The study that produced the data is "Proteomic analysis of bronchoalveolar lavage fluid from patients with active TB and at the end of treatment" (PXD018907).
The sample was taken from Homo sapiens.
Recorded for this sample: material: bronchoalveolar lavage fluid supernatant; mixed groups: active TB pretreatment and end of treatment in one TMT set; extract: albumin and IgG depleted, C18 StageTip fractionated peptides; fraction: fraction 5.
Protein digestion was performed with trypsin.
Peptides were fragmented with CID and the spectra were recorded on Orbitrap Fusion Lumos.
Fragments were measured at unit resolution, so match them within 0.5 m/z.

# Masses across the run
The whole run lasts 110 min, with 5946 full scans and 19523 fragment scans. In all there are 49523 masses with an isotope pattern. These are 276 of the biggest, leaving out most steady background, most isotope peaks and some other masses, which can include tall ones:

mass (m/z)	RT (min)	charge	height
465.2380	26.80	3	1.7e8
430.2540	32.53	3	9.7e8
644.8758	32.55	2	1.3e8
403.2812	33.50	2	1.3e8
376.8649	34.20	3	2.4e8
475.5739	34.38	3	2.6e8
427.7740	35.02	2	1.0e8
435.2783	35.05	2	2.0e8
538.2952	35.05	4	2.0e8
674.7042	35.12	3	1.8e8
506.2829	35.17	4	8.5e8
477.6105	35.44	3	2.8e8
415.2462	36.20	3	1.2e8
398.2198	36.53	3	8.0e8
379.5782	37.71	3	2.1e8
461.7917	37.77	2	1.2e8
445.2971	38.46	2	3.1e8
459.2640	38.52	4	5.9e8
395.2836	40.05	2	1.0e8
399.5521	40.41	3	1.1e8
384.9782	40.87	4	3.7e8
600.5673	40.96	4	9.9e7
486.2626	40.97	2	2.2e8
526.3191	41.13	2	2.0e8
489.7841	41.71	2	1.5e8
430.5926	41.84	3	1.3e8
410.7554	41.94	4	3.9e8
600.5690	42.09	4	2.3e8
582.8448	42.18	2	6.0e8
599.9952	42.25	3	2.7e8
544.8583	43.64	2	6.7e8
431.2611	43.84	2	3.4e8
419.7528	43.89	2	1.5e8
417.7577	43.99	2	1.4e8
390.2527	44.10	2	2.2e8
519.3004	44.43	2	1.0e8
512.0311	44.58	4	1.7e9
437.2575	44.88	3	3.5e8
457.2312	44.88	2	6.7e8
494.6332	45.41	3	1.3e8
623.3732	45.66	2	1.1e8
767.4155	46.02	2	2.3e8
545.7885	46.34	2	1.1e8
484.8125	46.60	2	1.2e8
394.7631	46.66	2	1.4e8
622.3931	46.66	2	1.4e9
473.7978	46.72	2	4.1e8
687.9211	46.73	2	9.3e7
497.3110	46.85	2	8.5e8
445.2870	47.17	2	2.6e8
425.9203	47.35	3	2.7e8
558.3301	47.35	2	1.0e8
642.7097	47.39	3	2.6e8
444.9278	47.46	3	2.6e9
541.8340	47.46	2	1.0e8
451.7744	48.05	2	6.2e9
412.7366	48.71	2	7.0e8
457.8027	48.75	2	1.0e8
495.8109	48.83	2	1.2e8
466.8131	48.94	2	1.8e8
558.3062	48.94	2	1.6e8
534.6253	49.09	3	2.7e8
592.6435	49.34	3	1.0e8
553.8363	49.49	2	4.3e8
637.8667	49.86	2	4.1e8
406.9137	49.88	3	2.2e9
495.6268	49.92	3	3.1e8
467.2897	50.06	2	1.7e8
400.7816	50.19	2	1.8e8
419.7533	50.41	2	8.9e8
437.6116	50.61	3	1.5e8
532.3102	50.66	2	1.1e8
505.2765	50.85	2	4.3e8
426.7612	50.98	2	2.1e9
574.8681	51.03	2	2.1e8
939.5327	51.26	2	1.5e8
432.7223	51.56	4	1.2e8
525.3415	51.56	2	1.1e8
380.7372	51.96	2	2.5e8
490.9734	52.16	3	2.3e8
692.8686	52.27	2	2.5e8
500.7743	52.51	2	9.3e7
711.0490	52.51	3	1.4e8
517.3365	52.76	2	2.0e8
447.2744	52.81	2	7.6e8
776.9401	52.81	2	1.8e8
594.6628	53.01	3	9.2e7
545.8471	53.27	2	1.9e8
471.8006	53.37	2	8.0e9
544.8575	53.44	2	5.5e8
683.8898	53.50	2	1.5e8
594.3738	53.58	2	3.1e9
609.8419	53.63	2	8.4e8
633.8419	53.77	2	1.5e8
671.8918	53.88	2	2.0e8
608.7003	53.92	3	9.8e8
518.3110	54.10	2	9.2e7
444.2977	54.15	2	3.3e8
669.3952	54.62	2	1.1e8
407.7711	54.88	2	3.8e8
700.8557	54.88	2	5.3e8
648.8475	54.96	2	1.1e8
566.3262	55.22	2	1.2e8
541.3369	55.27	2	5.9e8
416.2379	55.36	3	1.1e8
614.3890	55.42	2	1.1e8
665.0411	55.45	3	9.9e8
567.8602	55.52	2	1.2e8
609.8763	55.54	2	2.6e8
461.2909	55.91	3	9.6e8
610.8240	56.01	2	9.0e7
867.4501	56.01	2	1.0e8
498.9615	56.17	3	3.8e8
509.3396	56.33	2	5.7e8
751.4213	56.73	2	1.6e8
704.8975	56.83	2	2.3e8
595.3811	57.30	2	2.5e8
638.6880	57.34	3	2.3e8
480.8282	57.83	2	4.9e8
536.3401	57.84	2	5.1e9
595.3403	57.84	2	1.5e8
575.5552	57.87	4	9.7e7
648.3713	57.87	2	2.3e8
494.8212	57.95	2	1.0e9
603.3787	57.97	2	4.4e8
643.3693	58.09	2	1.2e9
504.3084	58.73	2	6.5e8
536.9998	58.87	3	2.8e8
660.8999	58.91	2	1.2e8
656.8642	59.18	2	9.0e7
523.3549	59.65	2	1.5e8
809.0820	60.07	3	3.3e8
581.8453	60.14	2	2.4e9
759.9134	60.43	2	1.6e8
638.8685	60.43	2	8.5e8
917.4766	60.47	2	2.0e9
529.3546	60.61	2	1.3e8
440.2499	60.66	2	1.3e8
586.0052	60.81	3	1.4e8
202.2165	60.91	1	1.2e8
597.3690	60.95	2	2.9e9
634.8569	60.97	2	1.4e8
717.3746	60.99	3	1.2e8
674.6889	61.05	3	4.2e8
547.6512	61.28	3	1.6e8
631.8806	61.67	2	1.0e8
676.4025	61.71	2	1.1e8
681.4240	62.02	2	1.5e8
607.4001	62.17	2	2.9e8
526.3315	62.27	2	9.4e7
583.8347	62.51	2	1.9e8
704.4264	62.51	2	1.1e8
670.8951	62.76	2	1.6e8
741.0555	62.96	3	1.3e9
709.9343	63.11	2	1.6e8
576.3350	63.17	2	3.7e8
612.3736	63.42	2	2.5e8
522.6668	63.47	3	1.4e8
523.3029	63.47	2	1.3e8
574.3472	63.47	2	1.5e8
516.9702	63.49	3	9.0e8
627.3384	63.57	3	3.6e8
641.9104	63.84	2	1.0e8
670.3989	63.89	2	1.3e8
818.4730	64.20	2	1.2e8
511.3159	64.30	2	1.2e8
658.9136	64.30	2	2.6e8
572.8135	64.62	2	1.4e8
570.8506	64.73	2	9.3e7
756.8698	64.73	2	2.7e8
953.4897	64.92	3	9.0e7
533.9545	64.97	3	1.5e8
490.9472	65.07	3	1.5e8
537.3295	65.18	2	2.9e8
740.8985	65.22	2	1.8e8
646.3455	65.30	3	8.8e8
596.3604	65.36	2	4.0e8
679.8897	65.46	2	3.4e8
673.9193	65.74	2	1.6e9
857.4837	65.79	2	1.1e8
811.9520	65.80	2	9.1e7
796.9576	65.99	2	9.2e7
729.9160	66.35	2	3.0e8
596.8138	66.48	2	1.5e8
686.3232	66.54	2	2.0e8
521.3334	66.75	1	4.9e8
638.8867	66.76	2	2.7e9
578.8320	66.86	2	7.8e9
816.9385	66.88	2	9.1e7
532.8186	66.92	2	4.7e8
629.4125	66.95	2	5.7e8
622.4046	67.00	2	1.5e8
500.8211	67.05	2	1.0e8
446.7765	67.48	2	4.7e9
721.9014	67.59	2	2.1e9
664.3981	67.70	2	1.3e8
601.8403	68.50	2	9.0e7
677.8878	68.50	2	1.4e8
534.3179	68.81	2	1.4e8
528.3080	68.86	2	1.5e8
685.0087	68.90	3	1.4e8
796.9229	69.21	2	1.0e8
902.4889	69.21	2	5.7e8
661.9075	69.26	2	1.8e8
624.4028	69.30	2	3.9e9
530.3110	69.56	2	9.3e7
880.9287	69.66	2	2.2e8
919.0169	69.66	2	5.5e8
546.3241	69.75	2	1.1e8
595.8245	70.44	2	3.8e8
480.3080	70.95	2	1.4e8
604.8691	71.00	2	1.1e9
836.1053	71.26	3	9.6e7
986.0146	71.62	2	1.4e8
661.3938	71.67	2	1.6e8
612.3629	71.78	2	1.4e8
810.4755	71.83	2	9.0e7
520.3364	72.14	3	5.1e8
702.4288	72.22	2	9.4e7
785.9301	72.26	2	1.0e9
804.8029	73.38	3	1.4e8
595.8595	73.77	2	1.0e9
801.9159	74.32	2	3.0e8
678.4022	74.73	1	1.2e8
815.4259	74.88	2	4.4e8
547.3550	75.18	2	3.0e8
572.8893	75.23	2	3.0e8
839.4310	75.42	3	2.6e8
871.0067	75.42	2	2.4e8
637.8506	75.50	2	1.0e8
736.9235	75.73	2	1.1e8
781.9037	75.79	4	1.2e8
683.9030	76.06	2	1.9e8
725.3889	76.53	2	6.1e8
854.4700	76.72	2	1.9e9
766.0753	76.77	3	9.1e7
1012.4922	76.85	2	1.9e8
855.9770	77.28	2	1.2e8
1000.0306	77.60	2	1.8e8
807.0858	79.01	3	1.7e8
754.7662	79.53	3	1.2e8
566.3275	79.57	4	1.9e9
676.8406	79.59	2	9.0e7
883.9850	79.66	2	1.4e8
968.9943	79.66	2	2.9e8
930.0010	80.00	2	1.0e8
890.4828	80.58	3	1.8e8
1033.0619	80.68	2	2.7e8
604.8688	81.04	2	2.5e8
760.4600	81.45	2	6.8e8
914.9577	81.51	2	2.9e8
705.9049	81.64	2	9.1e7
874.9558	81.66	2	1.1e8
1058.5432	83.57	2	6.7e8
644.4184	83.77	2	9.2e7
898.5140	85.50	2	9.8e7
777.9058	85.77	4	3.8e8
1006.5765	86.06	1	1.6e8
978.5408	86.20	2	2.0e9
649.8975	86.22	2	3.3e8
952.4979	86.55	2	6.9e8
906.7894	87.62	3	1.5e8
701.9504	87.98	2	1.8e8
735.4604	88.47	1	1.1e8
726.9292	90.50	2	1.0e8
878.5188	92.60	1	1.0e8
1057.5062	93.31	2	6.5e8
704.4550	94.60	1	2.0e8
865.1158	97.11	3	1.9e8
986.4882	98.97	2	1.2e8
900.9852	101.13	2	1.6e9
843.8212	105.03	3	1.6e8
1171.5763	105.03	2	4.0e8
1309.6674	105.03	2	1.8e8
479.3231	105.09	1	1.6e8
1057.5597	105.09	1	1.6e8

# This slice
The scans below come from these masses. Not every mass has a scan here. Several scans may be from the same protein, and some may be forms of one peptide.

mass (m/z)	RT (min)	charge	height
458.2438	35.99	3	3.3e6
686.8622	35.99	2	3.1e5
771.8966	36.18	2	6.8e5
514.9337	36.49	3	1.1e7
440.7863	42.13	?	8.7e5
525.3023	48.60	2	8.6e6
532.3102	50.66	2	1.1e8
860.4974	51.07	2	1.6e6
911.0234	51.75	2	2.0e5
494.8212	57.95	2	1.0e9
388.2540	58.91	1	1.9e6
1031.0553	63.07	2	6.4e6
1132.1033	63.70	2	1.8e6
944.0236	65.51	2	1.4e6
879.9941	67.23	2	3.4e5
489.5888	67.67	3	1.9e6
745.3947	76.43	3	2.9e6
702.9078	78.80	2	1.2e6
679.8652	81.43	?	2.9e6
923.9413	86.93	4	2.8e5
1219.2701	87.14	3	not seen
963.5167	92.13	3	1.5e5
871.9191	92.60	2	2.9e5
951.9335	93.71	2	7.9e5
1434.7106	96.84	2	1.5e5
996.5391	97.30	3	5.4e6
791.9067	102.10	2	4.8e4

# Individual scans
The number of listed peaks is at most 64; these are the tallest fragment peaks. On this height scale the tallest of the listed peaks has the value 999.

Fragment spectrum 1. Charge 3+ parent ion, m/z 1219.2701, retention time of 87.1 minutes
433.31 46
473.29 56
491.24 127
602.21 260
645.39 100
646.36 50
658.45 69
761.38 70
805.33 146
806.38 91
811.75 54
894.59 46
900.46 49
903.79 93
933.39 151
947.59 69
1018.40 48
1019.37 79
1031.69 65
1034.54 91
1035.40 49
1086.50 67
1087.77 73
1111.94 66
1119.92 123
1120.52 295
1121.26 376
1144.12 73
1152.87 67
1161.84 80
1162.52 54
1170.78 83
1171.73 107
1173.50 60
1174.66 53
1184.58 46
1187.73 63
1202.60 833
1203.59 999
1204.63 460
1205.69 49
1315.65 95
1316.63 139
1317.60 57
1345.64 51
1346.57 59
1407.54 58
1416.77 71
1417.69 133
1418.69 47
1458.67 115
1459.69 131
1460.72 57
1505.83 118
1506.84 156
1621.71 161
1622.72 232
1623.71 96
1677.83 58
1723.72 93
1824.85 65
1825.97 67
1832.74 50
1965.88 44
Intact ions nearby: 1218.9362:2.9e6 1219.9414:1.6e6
First choice: (tmt)-NFPPSQDASGDLYTTSSQLTLPATQC(cam)PDGK(tmt) at M+1
Probability: 85%
Alternatives: none of these - 15%
Peak assignments:
433.31 y2
645.39 y4
805.33 y5
933.39 y6
1034.54 y7
1202.60 y9
602.21 y9++
1315.65 y10
658.45 y10++
491.24 b2
900.46 b6
1086.50 b8
1173.50 b9
1345.64 b11
1458.67 b12
1621.71 b13
1120.52 b19++
1170.78 b20++
1505.83 b26++
1184.58 y9-H2O
473.29 b2-H2O
646.36 y4 isotope
806.38 y5 isotope
1035.40 y7 isotope
1174.66 b9 isotope
1459.69 b12 isotope

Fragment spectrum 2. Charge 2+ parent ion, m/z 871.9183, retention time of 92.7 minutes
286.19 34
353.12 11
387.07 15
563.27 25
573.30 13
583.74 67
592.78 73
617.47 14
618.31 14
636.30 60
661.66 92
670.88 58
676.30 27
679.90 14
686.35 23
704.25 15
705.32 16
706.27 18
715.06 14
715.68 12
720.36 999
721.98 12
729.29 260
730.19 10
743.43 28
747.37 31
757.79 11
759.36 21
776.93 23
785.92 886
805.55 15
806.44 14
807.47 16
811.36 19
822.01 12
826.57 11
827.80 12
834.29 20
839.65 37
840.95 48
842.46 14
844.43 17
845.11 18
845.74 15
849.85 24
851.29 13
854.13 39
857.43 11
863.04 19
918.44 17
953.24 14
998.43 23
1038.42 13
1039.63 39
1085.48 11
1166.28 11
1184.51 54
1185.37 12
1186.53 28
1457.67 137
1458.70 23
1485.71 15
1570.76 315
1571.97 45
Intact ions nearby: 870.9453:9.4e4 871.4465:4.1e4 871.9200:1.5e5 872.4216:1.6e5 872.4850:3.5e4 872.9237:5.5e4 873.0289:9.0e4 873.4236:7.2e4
First choice: (tmt)-DLC(cam)GC(cam)YSVSSVLPG
Probability: 90%
Alternatives: none
Peak assignments:
286.19 y3
998.43 b6
1184.51 b8
1457.67 b11
1570.76 b12
1185.37 b8 isotope
1458.70 b11 isotope

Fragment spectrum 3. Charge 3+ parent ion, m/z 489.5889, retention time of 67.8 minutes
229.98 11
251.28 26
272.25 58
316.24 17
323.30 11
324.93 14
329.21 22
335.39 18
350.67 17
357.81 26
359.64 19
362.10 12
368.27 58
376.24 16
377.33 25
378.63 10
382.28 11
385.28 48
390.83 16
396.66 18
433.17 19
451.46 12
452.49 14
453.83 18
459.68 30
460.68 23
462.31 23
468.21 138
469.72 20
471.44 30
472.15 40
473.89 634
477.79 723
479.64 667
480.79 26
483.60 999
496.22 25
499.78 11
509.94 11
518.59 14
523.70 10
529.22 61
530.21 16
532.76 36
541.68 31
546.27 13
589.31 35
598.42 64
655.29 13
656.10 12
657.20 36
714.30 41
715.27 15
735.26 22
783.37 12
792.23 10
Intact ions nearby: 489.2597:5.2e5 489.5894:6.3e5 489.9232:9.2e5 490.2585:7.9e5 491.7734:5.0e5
First choice: (tmt)-WLQGSQELPR plus an aluminium ion in place of three protons (+23.958 Da), site not determined
Probability: 55%
Alternatives: none of these - 45%
Peak assignments:
272.25 y2
385.28 y3
377.33 y6++
469.72 y8++
529.22 b2
657.20 b3
714.30 b4
541.68 b7++
598.42 b8++
735.26 y6-H2O
483.60 prec-H2O+++
530.21 b2 isotope
715.27 b4 isotope

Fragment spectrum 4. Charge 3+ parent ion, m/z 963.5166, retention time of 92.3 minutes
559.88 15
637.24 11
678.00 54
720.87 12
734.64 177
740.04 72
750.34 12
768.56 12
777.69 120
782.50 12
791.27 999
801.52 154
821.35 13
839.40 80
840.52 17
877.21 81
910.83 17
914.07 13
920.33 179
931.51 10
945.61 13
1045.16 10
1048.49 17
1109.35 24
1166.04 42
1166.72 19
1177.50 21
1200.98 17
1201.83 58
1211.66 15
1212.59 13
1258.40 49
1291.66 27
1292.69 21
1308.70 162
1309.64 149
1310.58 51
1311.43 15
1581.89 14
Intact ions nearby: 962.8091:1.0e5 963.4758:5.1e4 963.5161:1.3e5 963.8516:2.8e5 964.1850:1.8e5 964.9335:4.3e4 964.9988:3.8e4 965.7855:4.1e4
First choice: (tmt)-SGNTFRPEVHLLPPPSEELALNEL
Probability: 90%
Alternatives: none
Peak assignments:
801.52 y7
1308.70 y12
1258.40 y22++
678.00 b10++
734.64 b11++
791.27 b12++
1109.35 b18++
740.04 b18+++
1166.04 b19++
777.69 b19+++
1291.66 y12-NH3
839.40 b13++ or y22+++
877.21 y16-H2O++ or b22+++
1292.69 y12-NH3 isotope
1309.64 y12 isotope

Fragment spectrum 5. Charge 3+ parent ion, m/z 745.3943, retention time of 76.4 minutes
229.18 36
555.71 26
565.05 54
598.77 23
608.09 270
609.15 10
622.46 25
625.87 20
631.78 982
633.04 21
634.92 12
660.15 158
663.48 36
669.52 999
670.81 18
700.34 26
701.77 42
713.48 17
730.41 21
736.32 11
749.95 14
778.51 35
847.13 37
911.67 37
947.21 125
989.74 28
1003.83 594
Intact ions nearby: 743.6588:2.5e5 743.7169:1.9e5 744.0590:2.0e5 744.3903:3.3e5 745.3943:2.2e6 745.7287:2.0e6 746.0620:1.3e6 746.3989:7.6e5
First choice: (tmt)-K(tmt)GETFSC(cam)MVGHEALPL
Probability: 99%
Alternatives: none
Peak assignments:
229.18 y2
700.34 b8++
778.51 b10++
847.13 b11++
565.05 b11+++
911.67 b12++
608.09 b12+++
947.21 b13++
631.78 b13+++
1003.83 b14++
669.52 b14+++
701.77 b15+++

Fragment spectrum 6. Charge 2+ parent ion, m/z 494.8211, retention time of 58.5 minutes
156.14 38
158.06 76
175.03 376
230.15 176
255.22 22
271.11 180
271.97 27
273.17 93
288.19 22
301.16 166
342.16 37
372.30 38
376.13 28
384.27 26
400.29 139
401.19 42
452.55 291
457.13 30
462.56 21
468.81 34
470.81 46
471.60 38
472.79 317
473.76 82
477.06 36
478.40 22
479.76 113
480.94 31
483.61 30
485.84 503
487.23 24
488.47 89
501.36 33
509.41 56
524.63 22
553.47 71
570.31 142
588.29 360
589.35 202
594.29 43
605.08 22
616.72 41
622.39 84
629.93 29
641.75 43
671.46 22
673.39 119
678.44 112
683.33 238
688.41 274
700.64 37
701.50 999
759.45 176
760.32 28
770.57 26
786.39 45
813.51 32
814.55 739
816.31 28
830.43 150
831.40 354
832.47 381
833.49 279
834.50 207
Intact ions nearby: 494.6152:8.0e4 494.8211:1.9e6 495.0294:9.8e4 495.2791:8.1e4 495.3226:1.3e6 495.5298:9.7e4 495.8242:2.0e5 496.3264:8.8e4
First choice: (tmt)-AVTSILR
Probability: 99%
Alternatives: none
Peak assignments:
175.03 y1
288.19 y2
589.35 y5
688.41 y6
301.16 b1
400.29 b2
501.36 b3
588.29 b4
701.50 b5
814.55 b6
158.06 y1-NH3
271.11 y2-NH3
384.27 y3-NH3
671.46 y6-NH3
570.31 b4-H2O
683.33 b5-H2O
273.17 a1
372.30 a2
673.39 a5
485.84 prec-H2O++

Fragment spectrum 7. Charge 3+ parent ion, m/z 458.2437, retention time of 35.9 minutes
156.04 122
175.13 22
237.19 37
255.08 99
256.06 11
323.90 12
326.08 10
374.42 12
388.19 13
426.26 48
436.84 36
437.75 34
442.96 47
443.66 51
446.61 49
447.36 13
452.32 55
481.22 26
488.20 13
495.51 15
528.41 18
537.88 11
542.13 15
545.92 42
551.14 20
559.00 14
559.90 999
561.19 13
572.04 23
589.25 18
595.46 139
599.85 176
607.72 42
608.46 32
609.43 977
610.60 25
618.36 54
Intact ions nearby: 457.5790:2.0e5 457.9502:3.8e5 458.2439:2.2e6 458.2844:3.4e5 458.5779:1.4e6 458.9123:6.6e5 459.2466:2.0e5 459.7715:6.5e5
First choice: (tmt)-SGNTFRPEVH
Probability: 99%
Alternatives: none
Peak assignments:
156.04 y1
255.08 y2
481.22 y4
446.61 b6++
559.90 b8++
609.43 b9++
452.32 prec-H2O+++

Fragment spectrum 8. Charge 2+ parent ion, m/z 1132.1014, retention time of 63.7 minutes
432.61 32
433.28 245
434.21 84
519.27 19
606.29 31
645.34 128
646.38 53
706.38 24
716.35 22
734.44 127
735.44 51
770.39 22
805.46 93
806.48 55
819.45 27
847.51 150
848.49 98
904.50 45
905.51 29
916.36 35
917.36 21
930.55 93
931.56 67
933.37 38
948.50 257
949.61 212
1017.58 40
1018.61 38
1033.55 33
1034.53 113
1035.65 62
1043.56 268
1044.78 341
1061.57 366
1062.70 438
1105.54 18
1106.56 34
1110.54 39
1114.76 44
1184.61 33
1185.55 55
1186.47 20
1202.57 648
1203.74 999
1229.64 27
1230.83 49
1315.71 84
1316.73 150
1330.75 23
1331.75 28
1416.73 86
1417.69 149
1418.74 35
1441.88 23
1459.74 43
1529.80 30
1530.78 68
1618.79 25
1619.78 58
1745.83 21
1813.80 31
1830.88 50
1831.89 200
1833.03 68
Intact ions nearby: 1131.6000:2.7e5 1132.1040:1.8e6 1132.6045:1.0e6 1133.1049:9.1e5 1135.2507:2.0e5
First choice: (tmt)-TTSSQLTLPATQC(cam)PDGK(tmt)
Probability: 99%
Alternatives: none
Peak assignments:
433.28 y2
645.34 y4
805.46 y5
933.37 y6
1034.53 y7
1105.54 y8
1202.57 y9
1315.71 y10
1416.73 y11
1529.80 y12
1831.89 y15
519.27 b3
606.29 b4
734.44 b5
847.51 b6
948.50 b7
1061.57 b8
1229.64 b10
1330.75 b11
1618.79 b13
1830.88 b15
1017.58 y7-NH3
1184.61 y9-H2O
1185.55 y9-NH3
716.35 b5-H2O
930.55 b7-H2O
1043.56 b8-H2O
1441.88 b12-NH3
706.38 a5
819.45 a6
1033.55 a8
434.21 y2 isotope
646.38 y4 isotope
735.44 b5 isotope
806.48 y5 isotope
848.49 b6 isotope
1035.65 y7 isotope
1186.47 y9-NH3 isotope
1833.03 y15 isotope

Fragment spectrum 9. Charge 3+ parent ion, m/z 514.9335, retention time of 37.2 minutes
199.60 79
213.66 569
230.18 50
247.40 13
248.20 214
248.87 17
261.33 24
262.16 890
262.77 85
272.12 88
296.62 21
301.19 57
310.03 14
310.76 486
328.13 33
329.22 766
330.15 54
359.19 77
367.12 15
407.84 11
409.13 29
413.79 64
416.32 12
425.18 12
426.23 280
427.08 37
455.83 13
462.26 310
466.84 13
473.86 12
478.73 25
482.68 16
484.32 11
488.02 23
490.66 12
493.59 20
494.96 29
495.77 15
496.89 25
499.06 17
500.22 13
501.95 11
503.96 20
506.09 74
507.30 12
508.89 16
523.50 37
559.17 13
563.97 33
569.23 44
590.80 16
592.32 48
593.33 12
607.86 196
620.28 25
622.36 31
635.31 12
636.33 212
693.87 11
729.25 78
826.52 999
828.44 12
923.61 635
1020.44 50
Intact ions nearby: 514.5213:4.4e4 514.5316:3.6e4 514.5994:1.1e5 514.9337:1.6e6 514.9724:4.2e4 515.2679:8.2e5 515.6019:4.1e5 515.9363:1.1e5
First choice: (tmt)-VPPPPPC(cam)C(cam)HPR
Probability: 99%
Alternatives: none
Peak assignments:
272.12 y2
409.13 y3
569.23 y4
729.25 y5
826.52 y6
413.79 y6++
462.26 y7++
1020.44 y8
607.86 y10++
329.22 b1
426.23 b2
213.66 b2++
262.16 b3++
620.28 b4
310.76 b4++
359.19 b5++
636.33 b9++
478.73 b7-H2O++
301.19 a1
427.08 b2 isotope

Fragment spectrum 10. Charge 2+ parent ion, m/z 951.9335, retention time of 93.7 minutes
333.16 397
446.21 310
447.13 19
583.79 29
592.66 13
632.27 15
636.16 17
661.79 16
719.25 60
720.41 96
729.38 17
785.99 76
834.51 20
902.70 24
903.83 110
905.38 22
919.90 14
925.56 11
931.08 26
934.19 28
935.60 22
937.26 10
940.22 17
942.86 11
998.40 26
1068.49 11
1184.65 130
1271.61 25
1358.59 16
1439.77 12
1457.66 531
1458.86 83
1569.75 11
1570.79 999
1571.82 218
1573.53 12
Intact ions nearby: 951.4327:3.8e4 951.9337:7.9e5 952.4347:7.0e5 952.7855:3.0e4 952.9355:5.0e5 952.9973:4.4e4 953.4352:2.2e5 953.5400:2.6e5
Relative to scan 2, this peptide measures about 160.03 Da heavier. The peaks in common include that scan's b6, b8, b11 and b12. Moved by the same mass: that scan's y3 to 446.21 (y4 here).
First choice: (tmt)-DLC(cam)GC(cam)YSVSSVLPGC(cam)
Probability: 99%
Alternatives: none
Peak assignments:
333.16 y3
446.21 y4
632.27 y6
719.25 y7
905.38 y9
998.40 b6
1184.65 b8
1271.61 b9
1358.59 b10
1457.66 b11
1570.79 b12
447.13 y4 isotope
1571.82 b12 isotope

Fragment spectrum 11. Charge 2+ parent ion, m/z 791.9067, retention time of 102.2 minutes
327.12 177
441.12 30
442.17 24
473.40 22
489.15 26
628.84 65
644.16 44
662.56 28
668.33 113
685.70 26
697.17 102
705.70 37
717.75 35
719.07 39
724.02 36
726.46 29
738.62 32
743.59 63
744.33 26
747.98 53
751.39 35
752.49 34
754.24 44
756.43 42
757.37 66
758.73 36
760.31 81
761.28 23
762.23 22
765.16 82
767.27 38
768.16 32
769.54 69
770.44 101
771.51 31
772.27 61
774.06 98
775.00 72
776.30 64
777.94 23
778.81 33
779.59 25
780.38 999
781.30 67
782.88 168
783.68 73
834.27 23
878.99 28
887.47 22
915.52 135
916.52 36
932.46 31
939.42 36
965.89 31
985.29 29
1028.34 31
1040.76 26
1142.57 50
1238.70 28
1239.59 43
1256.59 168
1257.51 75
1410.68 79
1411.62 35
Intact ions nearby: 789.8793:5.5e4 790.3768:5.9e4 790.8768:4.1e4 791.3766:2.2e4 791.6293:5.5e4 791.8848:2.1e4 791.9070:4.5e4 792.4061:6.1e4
First choice: (tmt)-DWIDGVLNNPGPG
Probability: 99%
Alternatives: none
Peak assignments:
327.12 y4
441.12 y5
668.33 y7
939.42 y10
915.52 b6
1142.57 b8
1256.59 b9
1410.68 b11
1239.59 b9-NH3
887.47 a6
782.88 prec-H2O++
916.52 b6 isotope
1257.51 b9 isotope
1411.62 b11 isotope

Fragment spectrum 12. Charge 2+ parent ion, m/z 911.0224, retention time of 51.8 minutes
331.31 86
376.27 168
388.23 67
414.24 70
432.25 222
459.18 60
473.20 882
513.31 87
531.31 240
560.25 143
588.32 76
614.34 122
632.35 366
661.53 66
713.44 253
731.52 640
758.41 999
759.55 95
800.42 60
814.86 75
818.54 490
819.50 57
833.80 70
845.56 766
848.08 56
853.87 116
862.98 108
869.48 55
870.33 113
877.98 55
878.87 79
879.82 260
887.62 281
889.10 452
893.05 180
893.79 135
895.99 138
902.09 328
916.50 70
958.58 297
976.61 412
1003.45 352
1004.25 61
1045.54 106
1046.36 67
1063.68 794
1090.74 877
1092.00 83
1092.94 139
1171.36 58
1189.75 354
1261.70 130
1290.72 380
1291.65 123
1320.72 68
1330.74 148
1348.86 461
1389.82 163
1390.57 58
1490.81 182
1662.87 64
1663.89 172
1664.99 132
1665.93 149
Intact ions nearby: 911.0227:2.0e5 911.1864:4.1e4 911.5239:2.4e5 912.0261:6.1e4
First choice: (tmt)-TTVTVSSASPTSPK(tmt)
Probability: 99%
Alternatives: none
Peak assignments:
376.27 y1
473.20 y2
560.25 y3
661.53 y4
758.41 y5
845.56 y6
916.50 y7
1003.45 y8
1090.74 y9
1189.75 y10
1290.72 y11
1389.82 y12
1490.81 y13
331.31 b1
432.25 b2
531.31 b3
632.35 b4
731.52 b5
818.54 b6
976.61 b8
1063.68 b9
1261.70 b11
1348.86 b12
414.24 b2-H2O
513.31 b3-H2O
614.34 b4-H2O
713.44 b5-H2O
800.42 b6-H2O
887.62 b7-H2O
958.58 b8-H2O
1045.54 b9-H2O
1330.74 b12-H2O
1320.72 a12
902.09 prec-H2O++
759.55 y5 isotope
819.50 b6 isotope
1046.36 b9-H2O isotope
1291.65 y11 isotope

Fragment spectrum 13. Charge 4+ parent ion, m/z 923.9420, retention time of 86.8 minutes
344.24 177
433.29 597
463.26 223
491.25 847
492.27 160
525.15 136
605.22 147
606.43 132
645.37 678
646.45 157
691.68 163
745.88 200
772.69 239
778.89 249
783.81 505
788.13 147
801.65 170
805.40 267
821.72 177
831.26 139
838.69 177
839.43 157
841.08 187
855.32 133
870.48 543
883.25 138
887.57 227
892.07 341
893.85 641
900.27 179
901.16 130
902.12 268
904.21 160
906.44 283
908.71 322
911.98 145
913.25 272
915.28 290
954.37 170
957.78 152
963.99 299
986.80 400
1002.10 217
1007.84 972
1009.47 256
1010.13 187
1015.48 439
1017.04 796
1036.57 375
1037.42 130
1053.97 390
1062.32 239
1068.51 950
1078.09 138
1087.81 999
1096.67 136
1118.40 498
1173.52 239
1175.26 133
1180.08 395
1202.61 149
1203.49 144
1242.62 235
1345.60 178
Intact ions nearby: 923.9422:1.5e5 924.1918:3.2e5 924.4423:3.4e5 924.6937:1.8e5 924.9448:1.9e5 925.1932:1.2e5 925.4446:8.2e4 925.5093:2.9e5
First choice: unknown

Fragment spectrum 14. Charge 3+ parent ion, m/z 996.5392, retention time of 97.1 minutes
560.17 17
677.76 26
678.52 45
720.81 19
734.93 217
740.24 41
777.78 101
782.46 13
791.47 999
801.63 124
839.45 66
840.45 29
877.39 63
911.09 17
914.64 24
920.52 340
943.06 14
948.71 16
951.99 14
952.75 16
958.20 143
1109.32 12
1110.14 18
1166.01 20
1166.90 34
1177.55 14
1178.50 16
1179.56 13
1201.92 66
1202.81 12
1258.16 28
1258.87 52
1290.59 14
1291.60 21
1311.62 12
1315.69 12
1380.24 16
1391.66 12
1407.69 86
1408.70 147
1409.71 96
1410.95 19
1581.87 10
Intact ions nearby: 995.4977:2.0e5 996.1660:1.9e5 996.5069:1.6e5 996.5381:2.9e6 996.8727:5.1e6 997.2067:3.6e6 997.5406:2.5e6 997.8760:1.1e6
Relative to scan 4, this peptide measures about 99.07 Da heavier. Recurring here: scan 4's b10++, b19++ and b19+++. Moved by the same mass: scan 4's y12 to 1407.69 (y13 here).
First choice: (tmt)-SGNTFRPEVHLLPPPSEELALNELV
Probability: 90%
Alternatives: none
Peak assignments:
1407.69 y13
677.76 b10++
839.45 b13++
1166.01 b19++
777.78 b19+++
1258.16 b21++

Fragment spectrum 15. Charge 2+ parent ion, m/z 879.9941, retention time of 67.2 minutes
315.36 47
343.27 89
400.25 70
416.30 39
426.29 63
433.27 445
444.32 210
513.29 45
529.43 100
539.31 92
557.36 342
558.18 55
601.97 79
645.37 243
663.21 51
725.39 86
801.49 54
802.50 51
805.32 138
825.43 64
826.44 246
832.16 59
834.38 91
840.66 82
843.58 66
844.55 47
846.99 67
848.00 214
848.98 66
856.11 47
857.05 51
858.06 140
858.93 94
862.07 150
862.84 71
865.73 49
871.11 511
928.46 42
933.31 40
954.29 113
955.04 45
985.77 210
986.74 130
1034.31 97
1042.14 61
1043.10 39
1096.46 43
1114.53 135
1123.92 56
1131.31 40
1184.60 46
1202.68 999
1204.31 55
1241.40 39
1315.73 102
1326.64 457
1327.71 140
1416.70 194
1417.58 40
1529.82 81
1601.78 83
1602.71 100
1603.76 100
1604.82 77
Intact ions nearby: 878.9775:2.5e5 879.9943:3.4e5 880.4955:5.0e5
Against scan 8, this peptide measures about 504.21 Da lighter. Recurring here: scan 8's y2, y4, y5, y6, y7, y9, y10 and y11. Shifted by that mass: scan 8's b6 to 343.27 (b1 here), b7 to 444.32 (b2 here), b8 to 557.36 (b3 here), b10 to 725.39 (b5 here), b11 to 826.44 (b6 here).
First choice: (tmt)-LTLPATQC(cam)PDGK(tmt)
Probability: 99%
Alternatives: none
Peak assignments:
433.27 y2
645.37 y4
805.32 y5
933.31 y6
1034.31 y7
1202.68 y9
601.97 y9++
1315.73 y10
1416.70 y11
343.27 b1
444.32 b2
557.36 b3
725.39 b5
826.44 b6
1114.53 b8
1326.64 b10
1184.60 y9-H2O
426.29 b2-H2O
539.31 b3-H2O
1096.46 b8-H2O
315.36 a1
529.43 a3
871.11 prec-H2O++
558.18 b3 isotope
1327.71 b10 isotope
1417.58 y11 isotope

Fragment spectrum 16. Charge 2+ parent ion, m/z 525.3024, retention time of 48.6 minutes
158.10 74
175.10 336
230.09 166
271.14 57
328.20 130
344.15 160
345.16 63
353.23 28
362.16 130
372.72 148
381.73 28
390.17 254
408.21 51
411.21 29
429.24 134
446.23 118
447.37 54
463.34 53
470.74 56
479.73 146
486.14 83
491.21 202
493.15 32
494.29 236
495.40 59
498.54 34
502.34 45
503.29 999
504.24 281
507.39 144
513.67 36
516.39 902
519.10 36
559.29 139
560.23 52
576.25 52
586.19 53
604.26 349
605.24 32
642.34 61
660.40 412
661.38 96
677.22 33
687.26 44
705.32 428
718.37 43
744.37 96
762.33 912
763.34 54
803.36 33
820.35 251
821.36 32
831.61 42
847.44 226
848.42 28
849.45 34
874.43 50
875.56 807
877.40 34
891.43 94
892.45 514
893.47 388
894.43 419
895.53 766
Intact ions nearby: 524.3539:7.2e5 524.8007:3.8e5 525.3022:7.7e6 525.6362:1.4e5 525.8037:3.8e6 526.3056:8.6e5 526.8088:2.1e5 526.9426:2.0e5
First choice: (tmt)-C(cam)TLTGLR
Probability: 99%
Alternatives: none
Peak assignments:
175.10 y1
345.16 y3
446.23 y4
559.29 y5
660.40 y6
390.17 b1
491.21 b2
604.26 b3
705.32 b4
762.33 b5
875.56 b6
158.10 y1-NH3
328.20 y3-NH3
429.24 y4-NH3
642.34 y6-H2O
586.19 b3-H2O
687.26 b4-H2O
744.37 b5-H2O
362.16 a1
463.34 a2
576.25 a3
847.44 a6
516.39 prec-H2O++
560.23 y5 isotope
605.24 b3 isotope
661.38 y6 isotope
763.34 b5 isotope

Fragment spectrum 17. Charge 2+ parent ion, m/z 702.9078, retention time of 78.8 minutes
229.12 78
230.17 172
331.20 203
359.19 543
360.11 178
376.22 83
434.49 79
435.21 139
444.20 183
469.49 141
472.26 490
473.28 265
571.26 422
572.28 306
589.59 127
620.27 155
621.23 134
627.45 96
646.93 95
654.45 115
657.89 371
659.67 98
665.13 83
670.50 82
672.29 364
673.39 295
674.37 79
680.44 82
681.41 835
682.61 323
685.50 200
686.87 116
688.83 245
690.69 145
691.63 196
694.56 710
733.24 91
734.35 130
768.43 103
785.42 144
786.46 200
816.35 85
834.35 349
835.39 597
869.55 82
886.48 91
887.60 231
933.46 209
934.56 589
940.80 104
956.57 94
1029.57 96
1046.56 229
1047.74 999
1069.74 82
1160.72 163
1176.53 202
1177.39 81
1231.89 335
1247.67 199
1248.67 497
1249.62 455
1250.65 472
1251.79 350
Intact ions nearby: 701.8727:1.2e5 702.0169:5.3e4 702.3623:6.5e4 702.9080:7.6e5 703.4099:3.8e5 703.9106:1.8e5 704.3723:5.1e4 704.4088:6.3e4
First choice: (tmt)-ELVTLTC(cam)LAR
Probability: 99%
Alternatives: none
Peak assignments:
620.27 y5
733.24 y6
834.35 y7
933.46 y8
472.26 b2
571.26 b3
672.29 b4
785.42 b5
886.48 b6
229.12 y2-NH3
1029.57 y9-NH3
654.45 b4-H2O
331.20 a1
444.20 a2
359.19 y3 or b1
1046.56 y9 or b7

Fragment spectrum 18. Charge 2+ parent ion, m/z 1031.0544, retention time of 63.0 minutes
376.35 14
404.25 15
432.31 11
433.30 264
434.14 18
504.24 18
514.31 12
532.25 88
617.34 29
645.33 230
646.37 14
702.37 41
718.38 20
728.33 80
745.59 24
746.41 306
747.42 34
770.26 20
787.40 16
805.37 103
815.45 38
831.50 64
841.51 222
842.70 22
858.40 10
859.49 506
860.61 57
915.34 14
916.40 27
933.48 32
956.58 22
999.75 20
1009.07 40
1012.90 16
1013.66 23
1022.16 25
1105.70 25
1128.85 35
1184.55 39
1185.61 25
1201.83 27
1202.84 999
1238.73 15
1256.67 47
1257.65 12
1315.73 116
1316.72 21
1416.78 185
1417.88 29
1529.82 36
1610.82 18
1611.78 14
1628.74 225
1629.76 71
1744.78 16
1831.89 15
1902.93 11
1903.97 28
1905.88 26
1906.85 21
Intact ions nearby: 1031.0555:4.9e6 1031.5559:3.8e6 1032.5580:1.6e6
Against scan 8, this peptide measures about 202.09 Da lighter. Recurring here: that scan's y2, y5, y6, y9, y10 and y12. Shifted by that mass: scan 8's b4 to 404.25 (b2 here), b5 to 532.25 (b3 here), b7 to 746.41 (b5 here), b8 to 859.49 (b6 here), b15 to 1628.74 (b13 here).
First choice: (tmt)-SSQLTLPATQC(cam)PDGK(tmt)
Probability: 99%
Alternatives: none
Peak assignments:
433.30 y2
805.37 y5
933.48 y6
1202.84 y9
1315.73 y10
1529.82 y12
404.25 b2
532.25 b3
746.41 b5
859.49 b6
956.58 b7
1256.67 b10
1628.74 b13
787.40 y5-H2O
916.40 y6-NH3
1184.55 y9-H2O
514.31 b3-H2O
728.33 b5-H2O
841.51 b6-H2O
1238.73 b10-H2O
1610.82 b13-H2O
617.34 a4
718.38 a5
831.50 a6
645.33 y4 or b4
1416.78 y11 or b11
1022.16 prec-H2O++
434.14 y2 isotope
747.42 b5 isotope
842.70 b6-H2O isotope
860.61 b6 isotope
1257.65 b10 isotope
1316.72 y10 isotope
1629.76 b13 isotope

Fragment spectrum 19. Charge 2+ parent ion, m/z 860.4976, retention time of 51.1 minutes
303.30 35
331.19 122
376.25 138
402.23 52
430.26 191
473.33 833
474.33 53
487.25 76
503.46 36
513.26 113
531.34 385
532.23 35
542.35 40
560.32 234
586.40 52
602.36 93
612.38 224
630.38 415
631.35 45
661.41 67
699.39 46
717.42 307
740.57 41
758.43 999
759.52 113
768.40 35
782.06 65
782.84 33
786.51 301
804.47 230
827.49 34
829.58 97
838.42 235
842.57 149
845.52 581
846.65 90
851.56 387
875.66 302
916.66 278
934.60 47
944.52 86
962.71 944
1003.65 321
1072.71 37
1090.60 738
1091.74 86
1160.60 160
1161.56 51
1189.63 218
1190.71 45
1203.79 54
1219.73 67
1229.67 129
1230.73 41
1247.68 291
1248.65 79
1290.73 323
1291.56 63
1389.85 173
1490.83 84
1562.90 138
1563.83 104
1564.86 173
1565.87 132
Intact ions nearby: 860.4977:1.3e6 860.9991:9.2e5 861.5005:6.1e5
Against scan 12, this peptide measures about 101.05 Da lighter. The peaks in common include that scan's y5, y6, y7, y8, y9, y10, y11 and y12. Shifted by that mass: scan 12's b3 to 430.26 (b2 here), b4 to 531.34 (b3 here), b5 to 630.38 (b4 here), b6 to 717.42 (b5 here), b8 to 875.66 (b7 here).
First choice: (tmt)-TVTVSSASPTSPK(tmt)
Probability: 99%
Alternatives: none
Peak assignments:
376.25 y1
473.33 y2
560.32 y3
661.41 y4
758.43 y5
845.52 y6
916.66 y7
1003.65 y8
1090.60 y9
1189.63 y10
1290.73 y11
1389.85 y12
331.19 b1
430.26 b2
531.34 b3
630.38 b4
717.42 b5
804.47 b6
875.66 b7
962.71 b8
1160.60 b10
1247.68 b11
542.35 y3-H2O
740.57 y5-H2O
827.49 y6-H2O
1072.71 y9-H2O
586.40 y10-H2O++
513.26 b3-H2O
612.38 b4-H2O
699.39 b5-H2O
786.51 b6-H2O
944.52 b8-H2O
1229.67 b11-H2O
303.30 a1
402.23 a2
503.46 a3
602.36 a4
934.60 a8
1219.73 a11
851.56 prec-H2O++
474.33 y2 isotope
532.23 b3 isotope
631.35 b4 isotope
759.52 y5 isotope
846.65 y6 isotope
1091.74 y9 isotope
1161.56 b10 isotope
1190.71 y10 isotope
1230.73 b11-H2O isotope
1248.65 b11 isotope
1291.56 y11 isotope

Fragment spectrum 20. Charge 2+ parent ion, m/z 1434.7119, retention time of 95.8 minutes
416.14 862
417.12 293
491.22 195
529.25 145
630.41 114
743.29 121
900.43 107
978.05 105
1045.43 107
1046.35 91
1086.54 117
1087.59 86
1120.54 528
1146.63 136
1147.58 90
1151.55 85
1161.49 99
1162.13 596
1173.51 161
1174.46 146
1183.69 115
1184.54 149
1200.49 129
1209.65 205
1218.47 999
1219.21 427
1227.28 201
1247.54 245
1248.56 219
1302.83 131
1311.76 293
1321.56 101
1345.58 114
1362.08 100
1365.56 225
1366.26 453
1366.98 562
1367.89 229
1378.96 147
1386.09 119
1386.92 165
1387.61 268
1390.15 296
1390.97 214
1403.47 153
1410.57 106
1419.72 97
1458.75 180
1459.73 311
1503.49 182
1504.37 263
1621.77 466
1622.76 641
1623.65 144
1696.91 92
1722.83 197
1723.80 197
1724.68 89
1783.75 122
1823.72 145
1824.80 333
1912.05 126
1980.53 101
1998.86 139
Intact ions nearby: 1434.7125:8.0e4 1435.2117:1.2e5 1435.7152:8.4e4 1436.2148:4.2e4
First choice: (tmt)-NFPPSQDASGDLYTTSSQLTLPATQ
Probability: 99%
Alternatives: none
Peak assignments:
416.14 y4
529.25 y5
630.41 y6
743.29 y7
1045.43 y10
1146.63 y11
1247.54 y12
1410.57 y13
491.22 b2
900.43 b6
1086.54 b8
1173.51 b9
1345.58 b11
1458.75 b12
1621.77 b13
1722.83 b14
1823.72 b15
417.12 y4 isotope
1087.59 b8 isotope
1147.58 y11 isotope
1174.46 b9 isotope
1248.56 y12 isotope
1723.80 b14 isotope

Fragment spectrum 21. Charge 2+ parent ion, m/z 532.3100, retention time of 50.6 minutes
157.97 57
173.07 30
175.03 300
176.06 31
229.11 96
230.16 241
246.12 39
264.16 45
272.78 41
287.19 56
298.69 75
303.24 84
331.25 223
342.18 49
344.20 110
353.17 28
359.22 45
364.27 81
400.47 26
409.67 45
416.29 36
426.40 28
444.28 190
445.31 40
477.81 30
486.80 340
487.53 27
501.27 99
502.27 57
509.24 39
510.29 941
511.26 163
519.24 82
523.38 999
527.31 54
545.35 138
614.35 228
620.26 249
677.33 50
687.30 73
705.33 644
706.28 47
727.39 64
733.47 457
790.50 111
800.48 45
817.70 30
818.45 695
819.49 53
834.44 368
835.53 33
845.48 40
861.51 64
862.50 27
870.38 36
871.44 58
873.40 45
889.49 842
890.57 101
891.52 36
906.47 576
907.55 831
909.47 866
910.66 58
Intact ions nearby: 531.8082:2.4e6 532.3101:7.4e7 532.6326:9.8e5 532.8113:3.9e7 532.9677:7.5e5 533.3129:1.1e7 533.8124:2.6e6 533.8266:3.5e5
Against scan 17, the neutral mass is about 341.20 Da lighter. Shared peaks include that scan's y5 and y6. Moved by the same mass: that scan's b4 to 331.25 (b1 here), b5 to 444.28 (b2 here), b6 to 545.35 (b3 here).
First choice: (tmt)-TLTC(cam)LAR
Probability: 99%
Alternatives: none
Peak assignments:
175.03 y1
246.12 y2
359.22 y3
519.24 y4
620.26 y5
733.47 y6
331.25 b1
444.28 b2
545.35 b3
705.33 b4
818.45 b5
889.49 b6
229.11 y2-NH3
342.18 y3-NH3
501.27 y4-H2O
426.40 b2-H2O
527.31 b3-H2O
687.30 b4-H2O
800.48 b5-H2O
871.44 b6-H2O
303.24 a1
416.29 a2
677.33 a4
790.50 a5
861.51 a6
523.38 prec-H2O++
445.31 b2 isotope
706.28 b4 isotope
819.49 b5 isotope
890.57 b6 isotope

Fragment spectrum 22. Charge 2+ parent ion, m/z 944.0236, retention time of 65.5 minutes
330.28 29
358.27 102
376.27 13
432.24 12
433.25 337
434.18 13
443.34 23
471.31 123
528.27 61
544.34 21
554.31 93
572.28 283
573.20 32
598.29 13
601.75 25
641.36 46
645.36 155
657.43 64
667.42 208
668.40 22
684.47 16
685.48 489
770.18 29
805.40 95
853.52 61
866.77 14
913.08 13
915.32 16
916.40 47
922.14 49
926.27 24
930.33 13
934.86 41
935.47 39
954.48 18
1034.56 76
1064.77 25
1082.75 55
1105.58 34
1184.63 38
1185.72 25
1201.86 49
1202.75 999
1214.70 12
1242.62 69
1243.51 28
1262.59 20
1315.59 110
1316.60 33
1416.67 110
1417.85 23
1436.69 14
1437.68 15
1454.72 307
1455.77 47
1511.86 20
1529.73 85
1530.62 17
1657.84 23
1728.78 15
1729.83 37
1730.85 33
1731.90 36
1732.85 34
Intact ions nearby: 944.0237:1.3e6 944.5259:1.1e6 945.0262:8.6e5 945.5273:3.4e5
Against scan 15, this peptide measures about 128.06 Da heavier. Recurring here: scan 15's y2, y4, y5, y7, y9, y9++, y10 and y11. Shifted by that mass: that scan's b1 to 471.31 (b2 here), b2 to 572.28 (b3 here), b3 to 685.48 (b4 here), b5 to 853.52 (b6 here), b6 to 954.48 (b7 here).
First choice: (tmt)-QLTLPATQC(cam)PDGK(tmt)
Probability: 99%
Alternatives: none
Peak assignments:
376.27 y1
433.25 y2
645.36 y4
805.40 y5
1034.56 y7
1105.58 y8
1202.75 y9
601.75 y9++
1315.59 y10
1416.67 y11
1529.73 y12
358.27 b1
471.31 b2
572.28 b3
685.48 b4
853.52 b6
954.48 b7
1082.75 b8
1242.62 b9
1454.72 b11
916.40 y6-NH3
1184.63 y9-H2O
554.31 b3-H2O
667.42 b4-H2O
1064.77 b8-H2O
1436.69 b11-H2O
1437.68 b11-NH3
330.28 a1
443.34 a2
544.34 a3
657.43 a4
434.18 y2 isotope
573.20 b3 isotope
1185.72 y9-H2O isotope
1243.51 b9 isotope
1316.60 y10 isotope
1417.85 y11 isotope
1455.77 b11 isotope
1530.62 y12 isotope

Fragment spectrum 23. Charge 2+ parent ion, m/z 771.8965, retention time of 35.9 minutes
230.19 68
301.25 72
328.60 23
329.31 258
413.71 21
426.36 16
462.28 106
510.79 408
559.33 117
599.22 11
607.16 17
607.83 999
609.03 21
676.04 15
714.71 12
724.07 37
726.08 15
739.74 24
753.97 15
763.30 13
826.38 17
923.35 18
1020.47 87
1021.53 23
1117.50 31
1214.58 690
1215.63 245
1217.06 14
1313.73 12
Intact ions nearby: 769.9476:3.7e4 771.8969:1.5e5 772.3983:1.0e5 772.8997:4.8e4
The same neutral mass as scan 9, in a different charge state. Recurring here: that scan's b1, b2, y6++, y7++, y8 and y10++.
First choice: (tmt)-VPPPPPC(cam)C(cam)HPR
Probability: 99%
Alternatives: none
Peak assignments:
413.71 y6++
462.28 y7++
1020.47 y8
510.79 y8++
1117.50 y9
559.33 y9++
1214.58 y10
607.83 y10++
329.31 b1
426.36 b2
301.25 a1
1021.53 y8 isotope
1215.63 y10 isotope

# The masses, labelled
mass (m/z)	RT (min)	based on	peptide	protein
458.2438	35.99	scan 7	(tmt)-SGNTFRPEVH	Immunoglobulin alpha-2 heavy chain (P0DOX2) (or a close relative)
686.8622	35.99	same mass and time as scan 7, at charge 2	(tmt)-SGNTFRPEVH	Immunoglobulin alpha-2 heavy chain (P0DOX2) (or a close relative)
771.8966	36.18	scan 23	(tmt)-VPPPPPC(cam)C(cam)HPR	Immunoglobulin alpha-2 heavy chain (P0DOX2) (or a close relative)
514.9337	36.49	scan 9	(tmt)-VPPPPPC(cam)C(cam)HPR	Immunoglobulin alpha-2 heavy chain (P0DOX2) (or a close relative)
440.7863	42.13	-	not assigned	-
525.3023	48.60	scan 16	(tmt)-C(cam)TLTGLR	Immunoglobulin alpha-2 heavy chain (P0DOX2) (or a close relative)
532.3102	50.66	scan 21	(tmt)-TLTC(cam)LAR	Immunoglobulin alpha-2 heavy chain (P0DOX2) (or a close relative)
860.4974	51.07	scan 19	(tmt)-TVTVSSASPTSPK(tmt)	Immunoglobulin alpha-2 heavy chain (P0DOX2)
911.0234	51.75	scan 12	(tmt)-TTVTVSSASPTSPK(tmt)	Immunoglobulin alpha-2 heavy chain (P0DOX2)
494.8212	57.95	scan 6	(tmt)-AVTSILR	Immunoglobulin alpha-2 heavy chain (P0DOX2) (or a close relative)
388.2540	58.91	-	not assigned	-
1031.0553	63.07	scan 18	(tmt)-SSQLTLPATQC(cam)PDGK(tmt)	Immunoglobulin alpha-2 heavy chain (P0DOX2) (or a close relative)
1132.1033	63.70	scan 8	(tmt)-TTSSQLTLPATQC(cam)PDGK(tmt)	Immunoglobulin alpha-2 heavy chain (P0DOX2) (or a close relative)
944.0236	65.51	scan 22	(tmt)-QLTLPATQC(cam)PDGK(tmt)	Immunoglobulin alpha-2 heavy chain (P0DOX2) (or a close relative)
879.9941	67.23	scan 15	(tmt)-LTLPATQC(cam)PDGK(tmt)	Immunoglobulin alpha-2 heavy chain (P0DOX2) (or a close relative)
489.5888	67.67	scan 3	(tmt)-WLQGSQELPR + an aluminium ion in place of three protons (+23.958 Da) (site open) (uncertain)	Immunoglobulin alpha-2 heavy chain (P0DOX2) (or a close relative), if the peptide is right
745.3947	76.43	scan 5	(tmt)-K(tmt)GETFSC(cam)MVGHEALPL	Immunoglobulin alpha-2 heavy chain (P0DOX2) (or a close relative)
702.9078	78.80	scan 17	(tmt)-ELVTLTC(cam)LAR	Immunoglobulin alpha-2 heavy chain (P0DOX2) (or a close relative)
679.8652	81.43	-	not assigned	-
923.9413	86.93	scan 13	not assigned	-
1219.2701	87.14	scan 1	(tmt)-NFPPSQDASGDLYTTSSQLTLPATQC(cam)PDGK(tmt) at M+1	Immunoglobulin alpha-2 heavy chain (P0DOX2) (or a close relative)
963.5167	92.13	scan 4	(tmt)-SGNTFRPEVHLLPPPSEELALNEL	Immunoglobulin alpha-2 heavy chain (P0DOX2) (or a close relative)
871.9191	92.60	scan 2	(tmt)-DLC(cam)GC(cam)YSVSSVLPG	Immunoglobulin alpha-2 heavy chain (P0DOX2) (or a close relative)
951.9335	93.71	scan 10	(tmt)-DLC(cam)GC(cam)YSVSSVLPGC(cam)	Immunoglobulin alpha-2 heavy chain (P0DOX2) (or a close relative)
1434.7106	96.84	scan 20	(tmt)-NFPPSQDASGDLYTTSSQLTLPATQ	Immunoglobulin alpha-2 heavy chain (P0DOX2) (or a close relative)
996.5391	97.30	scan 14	(tmt)-SGNTFRPEVHLLPPPSEELALNELV	Immunoglobulin alpha-2 heavy chain (P0DOX2) (or a close relative)
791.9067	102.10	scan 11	(tmt)-DWIDGVLNNPGPG	AZU1

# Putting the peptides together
- Scans 1, 2, 4, 5, 6, 7, 8, 9, 10, 12, 14, 15, 16, 17, 18, 19, 20, 21, 22 and 23: 19 peptides of Immunoglobulin alpha-2 heavy chain (P0DOX2). These scans cover residues 109-122, 167-196, 218-228, 249-255, 280-294, 324-355, 395-401 and 409-424 of its 455 residues. 17 of the peptides could also come from a close relative. Scan 3 may belong here too.